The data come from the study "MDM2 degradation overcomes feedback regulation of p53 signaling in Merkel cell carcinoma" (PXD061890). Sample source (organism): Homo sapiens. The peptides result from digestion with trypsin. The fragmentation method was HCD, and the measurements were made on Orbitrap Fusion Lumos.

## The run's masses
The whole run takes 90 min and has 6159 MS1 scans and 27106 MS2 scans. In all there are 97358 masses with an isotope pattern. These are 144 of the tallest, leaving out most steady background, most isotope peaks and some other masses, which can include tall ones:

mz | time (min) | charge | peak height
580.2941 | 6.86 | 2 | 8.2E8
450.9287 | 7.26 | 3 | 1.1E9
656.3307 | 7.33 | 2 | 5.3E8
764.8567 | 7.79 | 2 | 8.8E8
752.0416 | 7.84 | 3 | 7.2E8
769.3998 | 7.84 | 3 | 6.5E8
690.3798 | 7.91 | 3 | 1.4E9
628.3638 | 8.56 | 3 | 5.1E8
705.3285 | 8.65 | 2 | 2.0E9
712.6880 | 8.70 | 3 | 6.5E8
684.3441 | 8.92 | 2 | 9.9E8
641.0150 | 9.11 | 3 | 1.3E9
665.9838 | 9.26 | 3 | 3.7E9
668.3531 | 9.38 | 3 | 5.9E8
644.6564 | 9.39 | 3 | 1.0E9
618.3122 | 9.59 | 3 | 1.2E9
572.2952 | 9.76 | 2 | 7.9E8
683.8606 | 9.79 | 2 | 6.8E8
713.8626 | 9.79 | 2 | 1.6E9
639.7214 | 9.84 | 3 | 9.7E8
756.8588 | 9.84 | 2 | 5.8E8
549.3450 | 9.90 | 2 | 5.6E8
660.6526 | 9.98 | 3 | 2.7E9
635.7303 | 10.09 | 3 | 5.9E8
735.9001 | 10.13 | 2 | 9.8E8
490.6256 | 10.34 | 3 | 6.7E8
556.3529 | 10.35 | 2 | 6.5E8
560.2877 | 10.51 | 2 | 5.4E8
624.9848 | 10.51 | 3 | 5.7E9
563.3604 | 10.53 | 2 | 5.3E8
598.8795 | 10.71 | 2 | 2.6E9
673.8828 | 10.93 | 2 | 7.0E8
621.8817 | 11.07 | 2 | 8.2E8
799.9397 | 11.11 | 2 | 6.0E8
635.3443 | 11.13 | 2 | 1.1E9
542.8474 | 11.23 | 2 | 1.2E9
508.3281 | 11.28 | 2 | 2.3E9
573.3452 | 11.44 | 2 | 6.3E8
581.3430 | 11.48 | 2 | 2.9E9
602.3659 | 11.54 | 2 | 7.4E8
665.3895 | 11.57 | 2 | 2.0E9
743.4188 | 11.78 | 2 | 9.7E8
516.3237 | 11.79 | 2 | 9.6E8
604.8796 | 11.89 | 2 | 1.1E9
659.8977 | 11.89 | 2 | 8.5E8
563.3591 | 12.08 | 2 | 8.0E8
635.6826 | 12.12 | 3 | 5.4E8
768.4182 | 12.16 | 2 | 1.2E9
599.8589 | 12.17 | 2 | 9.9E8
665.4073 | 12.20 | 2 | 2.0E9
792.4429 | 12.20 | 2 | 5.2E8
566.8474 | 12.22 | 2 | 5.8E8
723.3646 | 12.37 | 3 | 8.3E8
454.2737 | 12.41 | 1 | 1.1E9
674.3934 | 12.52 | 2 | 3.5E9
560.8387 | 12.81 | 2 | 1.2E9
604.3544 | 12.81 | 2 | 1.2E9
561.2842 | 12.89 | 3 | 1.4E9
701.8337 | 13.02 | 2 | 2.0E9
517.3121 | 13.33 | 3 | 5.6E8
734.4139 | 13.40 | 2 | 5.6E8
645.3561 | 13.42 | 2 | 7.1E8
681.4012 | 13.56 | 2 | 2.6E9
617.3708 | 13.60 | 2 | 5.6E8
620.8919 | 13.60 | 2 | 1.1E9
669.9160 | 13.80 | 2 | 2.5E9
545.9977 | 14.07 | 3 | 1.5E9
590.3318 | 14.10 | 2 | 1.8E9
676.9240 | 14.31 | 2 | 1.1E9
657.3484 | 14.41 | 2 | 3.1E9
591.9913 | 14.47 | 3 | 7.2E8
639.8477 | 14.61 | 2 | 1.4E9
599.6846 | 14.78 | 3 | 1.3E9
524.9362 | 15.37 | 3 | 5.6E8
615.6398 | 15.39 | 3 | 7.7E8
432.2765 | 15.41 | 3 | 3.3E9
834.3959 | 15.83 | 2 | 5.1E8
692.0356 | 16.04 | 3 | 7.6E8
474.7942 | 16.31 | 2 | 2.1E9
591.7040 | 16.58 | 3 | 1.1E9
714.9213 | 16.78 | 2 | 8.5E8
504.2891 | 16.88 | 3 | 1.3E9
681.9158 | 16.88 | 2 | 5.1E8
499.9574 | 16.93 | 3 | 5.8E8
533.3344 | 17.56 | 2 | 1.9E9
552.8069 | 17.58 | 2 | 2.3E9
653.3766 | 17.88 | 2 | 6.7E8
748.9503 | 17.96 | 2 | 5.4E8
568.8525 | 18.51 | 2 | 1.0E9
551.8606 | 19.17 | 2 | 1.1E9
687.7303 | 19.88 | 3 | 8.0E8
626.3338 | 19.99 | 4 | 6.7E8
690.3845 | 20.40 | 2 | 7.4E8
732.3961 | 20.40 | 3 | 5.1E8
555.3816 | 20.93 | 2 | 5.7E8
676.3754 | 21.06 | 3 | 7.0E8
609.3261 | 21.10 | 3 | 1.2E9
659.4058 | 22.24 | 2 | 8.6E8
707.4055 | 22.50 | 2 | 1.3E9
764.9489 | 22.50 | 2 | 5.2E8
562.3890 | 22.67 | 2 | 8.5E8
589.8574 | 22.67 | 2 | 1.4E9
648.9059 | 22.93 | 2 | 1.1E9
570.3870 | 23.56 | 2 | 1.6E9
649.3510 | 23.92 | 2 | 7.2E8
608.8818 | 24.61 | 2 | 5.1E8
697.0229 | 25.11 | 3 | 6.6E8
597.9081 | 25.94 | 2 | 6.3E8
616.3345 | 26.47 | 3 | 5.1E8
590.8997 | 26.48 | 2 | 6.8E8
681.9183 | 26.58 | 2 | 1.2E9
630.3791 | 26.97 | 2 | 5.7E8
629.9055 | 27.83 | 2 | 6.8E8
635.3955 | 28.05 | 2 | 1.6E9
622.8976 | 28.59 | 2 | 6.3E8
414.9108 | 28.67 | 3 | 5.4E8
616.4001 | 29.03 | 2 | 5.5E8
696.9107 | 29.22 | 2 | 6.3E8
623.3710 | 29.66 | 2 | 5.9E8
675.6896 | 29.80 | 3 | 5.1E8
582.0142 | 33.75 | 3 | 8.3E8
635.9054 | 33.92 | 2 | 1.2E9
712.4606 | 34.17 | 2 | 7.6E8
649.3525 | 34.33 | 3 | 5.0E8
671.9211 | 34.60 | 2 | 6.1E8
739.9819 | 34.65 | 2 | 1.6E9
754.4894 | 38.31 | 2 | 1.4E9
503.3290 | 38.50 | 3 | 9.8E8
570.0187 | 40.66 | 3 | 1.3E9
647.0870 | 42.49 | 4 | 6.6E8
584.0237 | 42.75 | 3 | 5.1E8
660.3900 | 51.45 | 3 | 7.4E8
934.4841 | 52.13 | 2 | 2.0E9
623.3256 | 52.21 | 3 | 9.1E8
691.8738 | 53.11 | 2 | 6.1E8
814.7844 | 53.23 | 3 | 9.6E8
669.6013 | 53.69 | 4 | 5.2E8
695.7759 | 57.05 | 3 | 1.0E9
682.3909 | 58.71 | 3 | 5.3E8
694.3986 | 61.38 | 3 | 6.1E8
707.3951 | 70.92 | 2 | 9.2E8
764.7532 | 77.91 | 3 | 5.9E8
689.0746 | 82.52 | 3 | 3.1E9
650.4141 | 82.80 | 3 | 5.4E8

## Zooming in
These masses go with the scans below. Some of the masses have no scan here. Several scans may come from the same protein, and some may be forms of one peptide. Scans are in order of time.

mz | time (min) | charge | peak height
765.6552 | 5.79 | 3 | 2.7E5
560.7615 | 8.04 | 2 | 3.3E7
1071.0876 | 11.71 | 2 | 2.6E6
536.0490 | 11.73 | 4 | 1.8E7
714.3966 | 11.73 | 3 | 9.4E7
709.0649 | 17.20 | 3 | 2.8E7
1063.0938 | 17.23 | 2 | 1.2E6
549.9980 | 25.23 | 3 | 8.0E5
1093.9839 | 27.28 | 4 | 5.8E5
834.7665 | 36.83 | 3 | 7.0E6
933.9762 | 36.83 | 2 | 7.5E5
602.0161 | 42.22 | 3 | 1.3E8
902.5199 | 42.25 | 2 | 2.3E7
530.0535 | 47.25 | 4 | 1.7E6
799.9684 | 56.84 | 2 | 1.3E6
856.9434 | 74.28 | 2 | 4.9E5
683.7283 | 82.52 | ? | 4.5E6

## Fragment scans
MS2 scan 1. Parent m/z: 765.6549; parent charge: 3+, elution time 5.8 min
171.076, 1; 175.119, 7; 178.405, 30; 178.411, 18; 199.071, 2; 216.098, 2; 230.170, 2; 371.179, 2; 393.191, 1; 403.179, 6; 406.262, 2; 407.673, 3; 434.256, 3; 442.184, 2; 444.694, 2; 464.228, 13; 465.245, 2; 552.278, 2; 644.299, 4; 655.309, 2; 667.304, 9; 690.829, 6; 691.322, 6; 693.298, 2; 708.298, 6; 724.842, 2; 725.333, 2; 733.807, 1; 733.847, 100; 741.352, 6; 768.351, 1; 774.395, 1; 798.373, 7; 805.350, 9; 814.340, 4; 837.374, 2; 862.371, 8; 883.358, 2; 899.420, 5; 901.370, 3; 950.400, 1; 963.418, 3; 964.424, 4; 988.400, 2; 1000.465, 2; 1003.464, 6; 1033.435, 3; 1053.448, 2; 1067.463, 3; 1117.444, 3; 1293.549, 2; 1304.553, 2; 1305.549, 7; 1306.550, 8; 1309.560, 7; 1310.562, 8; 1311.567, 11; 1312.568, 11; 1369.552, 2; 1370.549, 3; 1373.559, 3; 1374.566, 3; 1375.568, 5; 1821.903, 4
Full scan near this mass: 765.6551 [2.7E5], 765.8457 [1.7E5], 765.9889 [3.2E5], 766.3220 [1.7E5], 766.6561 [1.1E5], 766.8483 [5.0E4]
What each peak is:
  175.119 y1 +R
  708.298 y6
  805.350 y7 +P
  403.179 y7++
  862.371 y8 +G
  963.418 y9 +T
  465.245 b1 +(tmtpro)-C(cam)
  552.278 b2 +S
  667.304 b3 +D
  814.340 b4 +M(ox)
  901.370 b5 +S
  988.400 b6 +S
  1117.444 b7 +E
  644.299 y6-CH4SO
  741.352 y7-CH4SO
  371.179 y7-CH4SO++
  798.373 y8-CH4SO
  899.420 y9-CH4SO
  1000.465 y10-CH4SO
  837.374 b5-CH4SO
  883.358 b5-H2O
  1053.448 b7-CH4SO
Rank 1: (tmtpro)-C(cam)SDM(ox)SSENTTGPPSSM(ox)DR
P(correct): 99%

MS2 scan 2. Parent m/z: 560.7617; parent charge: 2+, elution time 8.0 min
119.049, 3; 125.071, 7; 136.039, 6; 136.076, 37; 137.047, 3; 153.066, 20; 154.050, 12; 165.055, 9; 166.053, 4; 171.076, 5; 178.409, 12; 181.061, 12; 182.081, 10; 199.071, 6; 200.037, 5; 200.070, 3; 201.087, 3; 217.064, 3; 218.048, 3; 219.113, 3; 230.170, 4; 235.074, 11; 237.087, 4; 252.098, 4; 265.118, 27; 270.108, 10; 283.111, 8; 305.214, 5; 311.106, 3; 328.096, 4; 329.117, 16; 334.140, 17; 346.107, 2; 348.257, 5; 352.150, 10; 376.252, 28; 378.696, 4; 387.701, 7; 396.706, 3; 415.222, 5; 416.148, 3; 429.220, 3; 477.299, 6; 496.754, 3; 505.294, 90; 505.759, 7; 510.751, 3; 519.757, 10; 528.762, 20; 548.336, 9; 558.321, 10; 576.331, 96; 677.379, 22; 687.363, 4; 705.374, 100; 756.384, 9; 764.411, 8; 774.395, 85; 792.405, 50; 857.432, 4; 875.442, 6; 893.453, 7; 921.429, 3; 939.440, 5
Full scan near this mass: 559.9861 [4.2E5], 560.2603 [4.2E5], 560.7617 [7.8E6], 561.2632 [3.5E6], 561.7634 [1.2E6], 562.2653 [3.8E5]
What each peak is:
  182.081 y1 +Y
  329.117 y2 +M(ox)
  416.148 y3 +S
  376.252 b1 +(tmtpro)-A
  505.294 b2 +E
  576.331 b3 +A
  705.374 b4 +E
  792.405 b5 +S
  939.440 b6 +M(ox)
  265.118 y2-CH4SO
  311.106 y2-H2O
  352.150 y3-CH4SO
  558.321 b3-H2O
  687.363 b4-H2O
  774.395 b5-H2O
  875.442 b6-CH4SO
  921.429 b6-H2O
  348.257 a1
  477.299 a2
  548.336 a3
  677.379 a4
  764.411 a5
  528.762 parent-CH4SO++
  201.087 int. EA
  217.064 int. SM(ox)-H2O
  235.074 int. SM(ox)
  136.076 immonium Y
  305.214 whole tag
Rank 1: (tmtpro)-AEAESM(ox)Y
P(correct): 99%

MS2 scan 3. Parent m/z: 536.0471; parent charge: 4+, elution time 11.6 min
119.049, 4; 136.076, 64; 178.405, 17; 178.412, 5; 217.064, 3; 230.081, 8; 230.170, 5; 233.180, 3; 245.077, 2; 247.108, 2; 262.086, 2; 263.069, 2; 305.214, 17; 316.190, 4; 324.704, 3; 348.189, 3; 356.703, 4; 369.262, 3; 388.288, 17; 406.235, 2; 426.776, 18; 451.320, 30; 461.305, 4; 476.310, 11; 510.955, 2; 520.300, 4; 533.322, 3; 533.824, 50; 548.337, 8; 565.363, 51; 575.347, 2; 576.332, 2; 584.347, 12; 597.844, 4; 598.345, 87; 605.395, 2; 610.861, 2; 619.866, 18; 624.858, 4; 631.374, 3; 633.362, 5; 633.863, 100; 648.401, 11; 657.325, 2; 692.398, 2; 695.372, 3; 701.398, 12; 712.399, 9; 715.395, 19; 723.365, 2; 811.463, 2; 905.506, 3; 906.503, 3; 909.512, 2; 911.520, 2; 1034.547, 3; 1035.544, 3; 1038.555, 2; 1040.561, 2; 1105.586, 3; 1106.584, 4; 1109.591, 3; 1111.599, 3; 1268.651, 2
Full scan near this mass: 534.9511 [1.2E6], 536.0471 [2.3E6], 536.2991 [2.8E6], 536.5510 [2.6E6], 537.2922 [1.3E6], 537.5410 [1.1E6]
What each peak is:
  451.320 y1 +K(tmtpro)
  565.363 y2 +N
  712.399 y3 +M(ox)
  356.703 y3++
  369.262 b1++ +(tmtpro)-K(tmtpro)
  426.776 b2++ +D
  476.310 b3++ +V
  533.824 b4++ +D
  598.345 b5++ +E
  633.863 b6++ +A
  715.395 b7++ +Y
  548.337 y2-NH3
  648.401 y3-CH4SO
  695.372 y3-NH3
  324.704 y3-CH4SO++
  348.189 y3-NH3++
  811.463 y4-CH4SO
  624.858 b6-H2O++
  245.077 int. DE
  262.086 int. M(ox)N
  136.076 immonium Y
  305.214 whole tag
Rank 1: (tmtpro)-K(tmtpro)DVDEAYM(ox)NK(tmtpro)
P(correct): 99%

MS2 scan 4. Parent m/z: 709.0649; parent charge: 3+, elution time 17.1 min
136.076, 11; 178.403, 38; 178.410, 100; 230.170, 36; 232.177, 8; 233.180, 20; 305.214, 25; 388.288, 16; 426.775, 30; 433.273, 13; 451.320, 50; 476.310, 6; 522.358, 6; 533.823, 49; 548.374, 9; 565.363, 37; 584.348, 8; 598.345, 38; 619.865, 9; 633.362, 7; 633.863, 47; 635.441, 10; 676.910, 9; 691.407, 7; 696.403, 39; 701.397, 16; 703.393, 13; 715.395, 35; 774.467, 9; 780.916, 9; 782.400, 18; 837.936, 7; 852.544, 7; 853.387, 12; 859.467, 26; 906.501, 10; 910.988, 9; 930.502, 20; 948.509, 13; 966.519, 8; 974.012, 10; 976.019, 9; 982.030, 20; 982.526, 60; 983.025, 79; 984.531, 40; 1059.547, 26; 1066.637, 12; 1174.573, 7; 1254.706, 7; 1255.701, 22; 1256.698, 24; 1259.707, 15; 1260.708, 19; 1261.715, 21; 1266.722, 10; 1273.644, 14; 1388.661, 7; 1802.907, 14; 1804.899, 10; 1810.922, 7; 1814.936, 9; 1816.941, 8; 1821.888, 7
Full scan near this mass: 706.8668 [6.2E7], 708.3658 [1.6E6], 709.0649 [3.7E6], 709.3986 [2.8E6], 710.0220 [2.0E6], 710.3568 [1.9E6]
Relative to scan 3, this peptide measures about 15.99 Da lighter. Recurring here: that scan's b2++, b3++, b4++, b5++, b6++, b7++, y1 and y2. Shifted by that mass: scan 3's y3 to 696.403.
What each peak is:
  451.320 y1 +K(tmtpro)
  565.363 y2 +N
  696.403 y3 +M
  859.467 y4 +Y
  930.502 y5 +A
  1059.547 y6 +E
  1174.573 y7 +D
  1273.644 y8 +V
  1388.661 y9 +D
  852.544 b2 +(tmtpro)-K(tmtpro)D
  426.775 b2++
  476.310 b3++ +V
  1066.637 b4 +D
  533.823 b4++
  598.345 b5++ +E
  1266.722 b6 +A
  633.863 b6++
  715.395 b7++ +Y
  780.916 b8++ +M
  837.936 b9++ +N
  703.393 parent-NH3+++
  136.076 immonium Y
  305.214 whole tag
Rank 1: (tmtpro)-K(tmtpro)DVDEAYMNK(tmtpro)
P(correct): 99%

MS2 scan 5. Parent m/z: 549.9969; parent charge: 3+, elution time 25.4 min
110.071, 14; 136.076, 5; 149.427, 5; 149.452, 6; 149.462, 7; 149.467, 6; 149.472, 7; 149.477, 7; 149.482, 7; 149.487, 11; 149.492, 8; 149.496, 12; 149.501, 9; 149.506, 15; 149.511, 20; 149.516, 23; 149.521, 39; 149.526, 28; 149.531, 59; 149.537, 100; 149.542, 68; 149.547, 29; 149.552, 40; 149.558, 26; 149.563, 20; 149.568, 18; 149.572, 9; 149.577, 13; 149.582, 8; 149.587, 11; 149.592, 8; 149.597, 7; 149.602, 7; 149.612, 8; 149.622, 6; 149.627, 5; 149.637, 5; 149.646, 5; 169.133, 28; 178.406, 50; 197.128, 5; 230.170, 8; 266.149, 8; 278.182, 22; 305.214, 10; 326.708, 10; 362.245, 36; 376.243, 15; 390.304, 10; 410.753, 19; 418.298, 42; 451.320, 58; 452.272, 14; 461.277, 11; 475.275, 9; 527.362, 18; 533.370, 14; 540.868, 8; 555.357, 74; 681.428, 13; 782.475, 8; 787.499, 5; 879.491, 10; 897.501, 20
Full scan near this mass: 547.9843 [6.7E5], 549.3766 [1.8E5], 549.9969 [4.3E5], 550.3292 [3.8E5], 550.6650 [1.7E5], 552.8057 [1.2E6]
What each peak is: no ion series assigned
Rank 1: unassigned

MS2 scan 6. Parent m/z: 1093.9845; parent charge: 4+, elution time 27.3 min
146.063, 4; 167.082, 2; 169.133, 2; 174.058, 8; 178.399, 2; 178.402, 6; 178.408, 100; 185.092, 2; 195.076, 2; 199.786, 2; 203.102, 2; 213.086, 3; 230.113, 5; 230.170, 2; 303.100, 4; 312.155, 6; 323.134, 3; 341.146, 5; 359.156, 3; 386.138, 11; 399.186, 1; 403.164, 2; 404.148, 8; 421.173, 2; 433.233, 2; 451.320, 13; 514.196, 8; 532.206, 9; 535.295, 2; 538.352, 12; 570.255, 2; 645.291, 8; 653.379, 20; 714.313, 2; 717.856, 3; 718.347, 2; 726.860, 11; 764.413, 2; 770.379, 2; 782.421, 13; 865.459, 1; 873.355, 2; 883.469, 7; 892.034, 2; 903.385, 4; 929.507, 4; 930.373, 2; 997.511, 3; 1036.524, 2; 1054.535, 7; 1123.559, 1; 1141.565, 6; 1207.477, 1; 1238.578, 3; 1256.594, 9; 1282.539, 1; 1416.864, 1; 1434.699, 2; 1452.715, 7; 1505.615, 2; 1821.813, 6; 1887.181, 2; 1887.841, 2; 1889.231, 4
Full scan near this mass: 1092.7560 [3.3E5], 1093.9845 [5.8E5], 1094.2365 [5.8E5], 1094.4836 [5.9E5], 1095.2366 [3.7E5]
What each peak is:
  451.320 y1 +K(tmtpro)
  538.352 y2 +S
  653.379 y3 +D
  782.421 y4 +E
  883.469 y5 +T
  997.511 y6 +N
  1054.535 y7 +G
  1141.565 y8 +S
  1256.594 y9 +D
  1452.715 y11 +PV
  726.860 y11++
  770.379 y12++ +S
  174.058 b1 +(ac)-M
  303.100 b2 +E
  404.148 b3 +T
  532.206 b4 +Q
  645.291 b5 +L
  903.385 b8 +SNG
  764.413 y4-H2O
  865.459 y5-H2O
  433.233 y5-H2O++
  1036.524 y7-H2O
  1123.559 y8-H2O
  1238.578 y9-H2O
  1434.699 y11-H2O
  717.856 y11-H2O++
  718.347 y11-NH3++
  386.138 b3-H2O
  514.196 b4-H2O
  714.313 b6-H2O
  146.063 a1
  167.082 int. SP-H2O
  185.092 int. SP
  203.102 int. TT
  230.113 int. TQ
  312.155 int. PVD
  341.146 int. ETQ-H2O
  359.156 int. ETQ
  399.186 int. SPVD
  570.255 int. PVDSGN
Rank 1: (ac)-METQLSNGPTC(cam)NNTANGPTTINNNC(cam)SSPVDSGNTEDSK(tmtpro)
P(correct): 90%

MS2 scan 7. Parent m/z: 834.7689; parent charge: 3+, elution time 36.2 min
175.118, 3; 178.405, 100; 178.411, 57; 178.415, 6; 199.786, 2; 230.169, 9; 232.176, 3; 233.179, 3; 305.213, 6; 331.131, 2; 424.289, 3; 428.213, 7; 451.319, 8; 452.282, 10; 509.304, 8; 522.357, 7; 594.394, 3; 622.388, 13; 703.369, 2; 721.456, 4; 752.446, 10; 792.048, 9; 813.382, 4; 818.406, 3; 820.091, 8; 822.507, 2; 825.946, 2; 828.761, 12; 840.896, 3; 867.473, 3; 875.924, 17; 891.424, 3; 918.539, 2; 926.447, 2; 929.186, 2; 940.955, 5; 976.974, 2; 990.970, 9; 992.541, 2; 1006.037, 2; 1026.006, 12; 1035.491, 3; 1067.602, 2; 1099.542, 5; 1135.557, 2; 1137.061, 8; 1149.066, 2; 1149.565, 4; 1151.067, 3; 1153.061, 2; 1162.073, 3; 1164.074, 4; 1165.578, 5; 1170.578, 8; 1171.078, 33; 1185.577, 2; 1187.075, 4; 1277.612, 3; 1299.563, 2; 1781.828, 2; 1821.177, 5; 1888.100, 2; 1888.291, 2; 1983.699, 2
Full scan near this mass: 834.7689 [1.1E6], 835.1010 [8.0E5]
What each peak is:
  451.319 y1 +K(tmtpro)
  522.357 y2 +A
  752.446 y4 +TE
  867.473 y5 +D
  1277.612 y9
  840.896 y14++
  1781.828 y15 +T
  891.424 y15++
  940.955 y16++ +V
  1026.006 y18++ +GI
  452.282 b1 +(tmtpro)-F
  509.304 b2 +G
  622.388 b3 +I
  721.456 b4 +V
  822.507 b5 +T
  1067.602 b8 +SSA
  424.289 a1
  594.394 a3
  828.761 parent-H2O+++
  305.213 whole tag
Rank 1: (tmtpro)-FGIVTSSAGTGTTEDTEAK(tmtpro) + a sodium ion in place of a proton (+21.982 Da) (site open)
P(correct): 90%

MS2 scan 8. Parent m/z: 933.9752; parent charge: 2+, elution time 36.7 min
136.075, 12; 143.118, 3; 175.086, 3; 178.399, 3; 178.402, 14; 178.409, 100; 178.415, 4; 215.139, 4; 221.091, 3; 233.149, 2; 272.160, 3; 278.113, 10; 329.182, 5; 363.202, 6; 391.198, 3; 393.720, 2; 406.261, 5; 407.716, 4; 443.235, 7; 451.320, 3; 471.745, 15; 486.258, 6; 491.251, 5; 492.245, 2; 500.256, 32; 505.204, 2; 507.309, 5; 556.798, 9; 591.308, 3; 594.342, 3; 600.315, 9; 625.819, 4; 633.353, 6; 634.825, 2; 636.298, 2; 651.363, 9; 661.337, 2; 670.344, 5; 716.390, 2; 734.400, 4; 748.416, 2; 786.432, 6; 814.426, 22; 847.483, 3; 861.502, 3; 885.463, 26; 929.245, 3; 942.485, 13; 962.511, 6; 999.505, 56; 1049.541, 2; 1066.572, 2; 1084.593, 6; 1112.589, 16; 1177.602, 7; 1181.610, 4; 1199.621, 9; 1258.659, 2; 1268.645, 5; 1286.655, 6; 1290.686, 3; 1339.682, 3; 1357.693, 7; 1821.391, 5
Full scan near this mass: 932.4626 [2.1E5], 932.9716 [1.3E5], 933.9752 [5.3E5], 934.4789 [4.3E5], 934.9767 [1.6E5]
What each peak is:
  233.149 y2 +LT
  406.261 b1 +(tmtpro)-T
  507.309 b2 +T
  594.342 b3 +S
  651.363 b4 +G
  814.426 b5 +Y
  885.463 b6 +A
  942.485 b7 +G
  999.505 b8 +G
  1112.589 b9 +L
  1199.621 b10 +S
  1286.655 b11 +S
  1357.693 b12 +A
  215.139 y2-H2O
  272.160 y3-H2O
  329.182 y4-H2O
  492.245 y5-H2O
  633.353 b4-H2O
  1181.610 b10-H2O
  1268.645 b11-H2O
  1339.682 b12-H2O
  786.432 a5
  1084.593 a9
  1258.659 a11
  221.091 int. GY
  278.113 int. YGG
  391.198 int. YGGL
  136.075 immonium Y
Rank 1: (tmtpro)-TTSGYAGGLSSAYGGLT
P(correct): 99%

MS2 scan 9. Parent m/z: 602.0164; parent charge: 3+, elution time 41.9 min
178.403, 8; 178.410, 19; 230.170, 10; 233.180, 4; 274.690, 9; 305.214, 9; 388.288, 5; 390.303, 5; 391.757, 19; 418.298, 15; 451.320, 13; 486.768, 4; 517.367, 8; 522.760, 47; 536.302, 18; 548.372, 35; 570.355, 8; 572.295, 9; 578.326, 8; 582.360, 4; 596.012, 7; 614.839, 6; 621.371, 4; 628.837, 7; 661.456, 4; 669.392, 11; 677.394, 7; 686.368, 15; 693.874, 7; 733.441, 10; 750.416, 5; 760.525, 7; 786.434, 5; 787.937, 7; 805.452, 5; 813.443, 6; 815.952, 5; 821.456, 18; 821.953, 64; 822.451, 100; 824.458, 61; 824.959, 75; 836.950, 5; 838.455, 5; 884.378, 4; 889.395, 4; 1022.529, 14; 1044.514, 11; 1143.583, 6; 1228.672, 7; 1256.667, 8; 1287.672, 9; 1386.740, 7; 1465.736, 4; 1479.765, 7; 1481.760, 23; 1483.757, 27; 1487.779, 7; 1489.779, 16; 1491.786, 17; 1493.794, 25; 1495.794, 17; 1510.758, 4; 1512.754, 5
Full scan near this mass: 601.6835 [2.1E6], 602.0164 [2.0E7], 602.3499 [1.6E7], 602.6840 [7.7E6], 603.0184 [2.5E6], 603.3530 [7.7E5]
What each peak is:
  451.320 y1 +K(tmtpro)
  548.372 y2 +P
  274.690 y2++
  661.456 y3 +L
  760.525 y4 +V
  536.302 y7++ +SSD(na)
  1287.672 y9 +SE
  1386.740 y10 +V
  693.874 y10++
  418.298 b1 +(tmtpro)-L
  517.367 b2 +V
  733.441 b4 +SE
  1044.514 b7 +SSD(na)
  1143.583 b8 +V
  1256.667 b9 +L
  390.303 a1
  1228.672 a9
  596.012 parent-H2O+++
  305.214 whole tag
Rank 1: (tmtpro)-LVSESSDVLPK(tmtpro), carrying a sodium ion in place of a proton (+21.982 Da) at an undetermined site
P(correct): 90%

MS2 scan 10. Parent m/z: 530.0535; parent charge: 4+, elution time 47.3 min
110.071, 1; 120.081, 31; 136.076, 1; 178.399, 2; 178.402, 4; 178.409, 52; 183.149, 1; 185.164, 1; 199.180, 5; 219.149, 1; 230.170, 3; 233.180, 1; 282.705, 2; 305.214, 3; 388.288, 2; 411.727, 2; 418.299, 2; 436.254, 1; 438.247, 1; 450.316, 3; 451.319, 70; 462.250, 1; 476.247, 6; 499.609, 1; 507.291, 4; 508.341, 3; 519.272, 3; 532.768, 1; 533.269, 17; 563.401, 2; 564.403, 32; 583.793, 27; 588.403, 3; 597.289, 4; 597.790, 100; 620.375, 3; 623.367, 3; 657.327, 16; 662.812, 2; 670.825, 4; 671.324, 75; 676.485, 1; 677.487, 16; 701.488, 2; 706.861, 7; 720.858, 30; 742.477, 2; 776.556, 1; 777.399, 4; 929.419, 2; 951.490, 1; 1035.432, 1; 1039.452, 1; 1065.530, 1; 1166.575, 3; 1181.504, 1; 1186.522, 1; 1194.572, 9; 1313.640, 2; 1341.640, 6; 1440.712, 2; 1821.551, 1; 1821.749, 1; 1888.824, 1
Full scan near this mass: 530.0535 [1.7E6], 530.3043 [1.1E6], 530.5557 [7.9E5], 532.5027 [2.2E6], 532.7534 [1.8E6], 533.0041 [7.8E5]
What each peak is:
  451.319 y1 +K(tmtpro)
  564.403 y2 +I
  282.705 y2++
  677.487 y3 +L
  776.556 y4 +V
  411.727 b4++
  951.490 b5 +E
  476.247 b5++
  1065.530 b6 +N
  533.269 b6++
  1194.572 b7 +E
  597.790 b7++
  1341.640 b8 +F
  671.324 b8++
  1440.712 b9 +V
  720.858 b9++
  777.399 b10++ +L
  662.812 b8-NH3++
  1166.575 a7
  1313.640 a8
  120.081 immonium F
  305.214 whole tag
Rank 1: (tmtpro)-RTEMENEFVLIK(tmtpro)
P(correct): 99%

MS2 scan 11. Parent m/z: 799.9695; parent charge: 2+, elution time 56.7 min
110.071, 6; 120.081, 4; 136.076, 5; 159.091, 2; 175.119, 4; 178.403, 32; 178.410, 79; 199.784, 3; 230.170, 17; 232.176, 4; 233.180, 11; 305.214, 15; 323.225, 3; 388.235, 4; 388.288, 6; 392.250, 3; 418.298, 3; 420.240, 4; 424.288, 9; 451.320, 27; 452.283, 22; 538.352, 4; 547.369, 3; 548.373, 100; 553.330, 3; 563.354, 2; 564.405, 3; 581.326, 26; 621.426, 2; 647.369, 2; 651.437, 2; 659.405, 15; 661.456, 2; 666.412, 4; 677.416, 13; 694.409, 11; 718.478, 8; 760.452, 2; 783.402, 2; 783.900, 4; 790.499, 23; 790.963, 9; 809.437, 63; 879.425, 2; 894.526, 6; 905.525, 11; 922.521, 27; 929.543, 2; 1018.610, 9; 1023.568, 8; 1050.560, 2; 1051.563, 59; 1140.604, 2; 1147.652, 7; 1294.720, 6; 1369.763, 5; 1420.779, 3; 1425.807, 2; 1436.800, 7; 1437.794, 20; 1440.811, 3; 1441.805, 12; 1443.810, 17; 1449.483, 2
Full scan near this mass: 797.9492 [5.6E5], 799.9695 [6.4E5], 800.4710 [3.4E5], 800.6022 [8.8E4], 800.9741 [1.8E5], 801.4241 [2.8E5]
What each peak is:
  451.320 y1 +K(tmtpro)
  548.373 y2 +P
  677.416 y3 +E
  790.499 y4 +I
  905.525 y5 +D
  1018.610 y6 +L
  1147.652 y7 +E
  452.283 b1 +(tmtpro)-F
  581.326 b2 +E
  694.409 b3 +L
  809.437 b4 +D
  922.521 b5 +I
  1051.563 b6 +E
  659.405 y3-H2O
  424.288 a1
  553.330 a2
  666.412 a3
  894.526 a5
  1023.568 a6
  790.963 parent-H2O++
  120.081 immonium F
  305.214 whole tag
Rank 1: (tmtpro)-FELDIEPK(tmtpro)
P(correct): 99%

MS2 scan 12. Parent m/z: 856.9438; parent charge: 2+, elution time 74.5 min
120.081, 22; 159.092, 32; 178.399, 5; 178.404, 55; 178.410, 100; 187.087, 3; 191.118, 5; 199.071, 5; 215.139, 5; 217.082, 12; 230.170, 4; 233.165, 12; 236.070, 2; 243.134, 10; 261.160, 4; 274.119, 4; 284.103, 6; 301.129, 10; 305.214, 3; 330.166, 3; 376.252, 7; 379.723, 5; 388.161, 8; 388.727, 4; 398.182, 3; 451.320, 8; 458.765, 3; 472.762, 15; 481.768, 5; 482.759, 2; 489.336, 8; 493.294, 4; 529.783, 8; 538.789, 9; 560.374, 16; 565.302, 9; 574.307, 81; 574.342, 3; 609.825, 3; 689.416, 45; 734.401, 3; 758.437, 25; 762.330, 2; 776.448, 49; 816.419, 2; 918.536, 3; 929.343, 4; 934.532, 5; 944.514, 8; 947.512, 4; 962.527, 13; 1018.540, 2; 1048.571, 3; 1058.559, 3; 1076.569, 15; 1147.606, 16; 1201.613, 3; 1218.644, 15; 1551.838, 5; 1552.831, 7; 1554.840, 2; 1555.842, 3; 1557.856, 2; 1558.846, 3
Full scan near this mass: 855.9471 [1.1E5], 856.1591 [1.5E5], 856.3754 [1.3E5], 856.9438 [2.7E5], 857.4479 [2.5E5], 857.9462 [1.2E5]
What each peak is:
  376.252 b1 +(tmtpro)-A
  489.336 b2 +L
  560.374 b3 +A
  689.416 b4 +E
  776.448 b5 +S
  962.527 b6 +W
  1076.569 b7 +N
  1147.606 b8 +A
  1218.644 b9 +A
  217.082 y2-H2O
  330.166 y3-H2O
  758.437 b5-H2O
  944.514 b6-H2O
  1058.559 b7-H2O
  1201.613 b9-NH3
  934.532 a6
  1048.571 a7
  388.161 int. SWN
  120.081 immonium F
  159.092 immonium W
  305.214 whole tag
Rank 1: (tmtpro)-ALAESWNAAFLES
P(correct): 99%

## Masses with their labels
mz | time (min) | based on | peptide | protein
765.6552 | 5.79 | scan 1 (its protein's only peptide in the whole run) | (tmtpro)-C(cam)SDM(ox)SSENTTGPPSSM(ox)DR | ITPRID2 (rests on one peptide)
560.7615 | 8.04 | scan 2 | (tmtpro)-AEAESM(ox)Y | KRT8 (or a close relative)
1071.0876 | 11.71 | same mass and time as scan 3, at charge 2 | (tmtpro)-K(tmtpro)DVDEAYM(ox)NK(tmtpro) | KRT8 (or a close relative)
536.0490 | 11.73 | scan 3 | (tmtpro)-K(tmtpro)DVDEAYM(ox)NK(tmtpro) | KRT8 (or a close relative)
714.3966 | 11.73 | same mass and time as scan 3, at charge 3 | (tmtpro)-K(tmtpro)DVDEAYM(ox)NK(tmtpro) | KRT8 (or a close relative)
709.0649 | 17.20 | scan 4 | (tmtpro)-K(tmtpro)DVDEAYMNK(tmtpro) | KRT8 (or a close relative)
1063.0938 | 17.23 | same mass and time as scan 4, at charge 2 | (tmtpro)-K(tmtpro)DVDEAYMNK(tmtpro) | KRT8 (or a close relative)
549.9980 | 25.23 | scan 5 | no label | -
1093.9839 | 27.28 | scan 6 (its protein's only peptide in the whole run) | (ac)-METQLSNGPTC(cam)NNTANGPTTINNNC(cam)SSPVDSGNTEDSK(tmtpro) | ELAVL2 (rests on one peptide)
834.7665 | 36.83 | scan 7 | (tmtpro)-FGIVTSSAGTGTTEDTEAK(tmtpro) with a sodium ion in place of a proton (+21.982 Da) (unlocalised) | SARNP
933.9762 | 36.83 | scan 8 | (tmtpro)-TTSGYAGGLSSAYGGLT | KRT8 (or a close relative)
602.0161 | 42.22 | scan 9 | (tmtpro)-LVSESSDVLPK(tmtpro) + a sodium ion in place of a proton (+21.982 Da) (site open) | KRT8 (or a close relative)
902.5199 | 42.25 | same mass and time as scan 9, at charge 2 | (tmtpro)-LVSESSDVLPK(tmtpro) and a sodium ion in place of a proton (+21.982 Da), position not fixed by the fragments | KRT8 (or a close relative)
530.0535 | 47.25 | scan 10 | (tmtpro)-RTEMENEFVLIK(tmtpro) | KRT8 (or a close relative)
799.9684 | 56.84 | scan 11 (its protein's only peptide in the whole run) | (tmtpro)-FELDIEPK(tmtpro) | TMEM259 (rests on one peptide)
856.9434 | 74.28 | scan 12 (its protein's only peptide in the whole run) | (tmtpro)-ALAESWNAAFLES | RHEB (rests on one peptide)
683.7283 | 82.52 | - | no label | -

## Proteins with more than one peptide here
- Scans 2, 3, 4, 8, 9 and 10: 5 peptides of Keratin, type II cytoskeletal 8 (KRT8, P05787). These scans cover residues 186-207, 276-282, 415-431 and 473-483 of its 483 residues.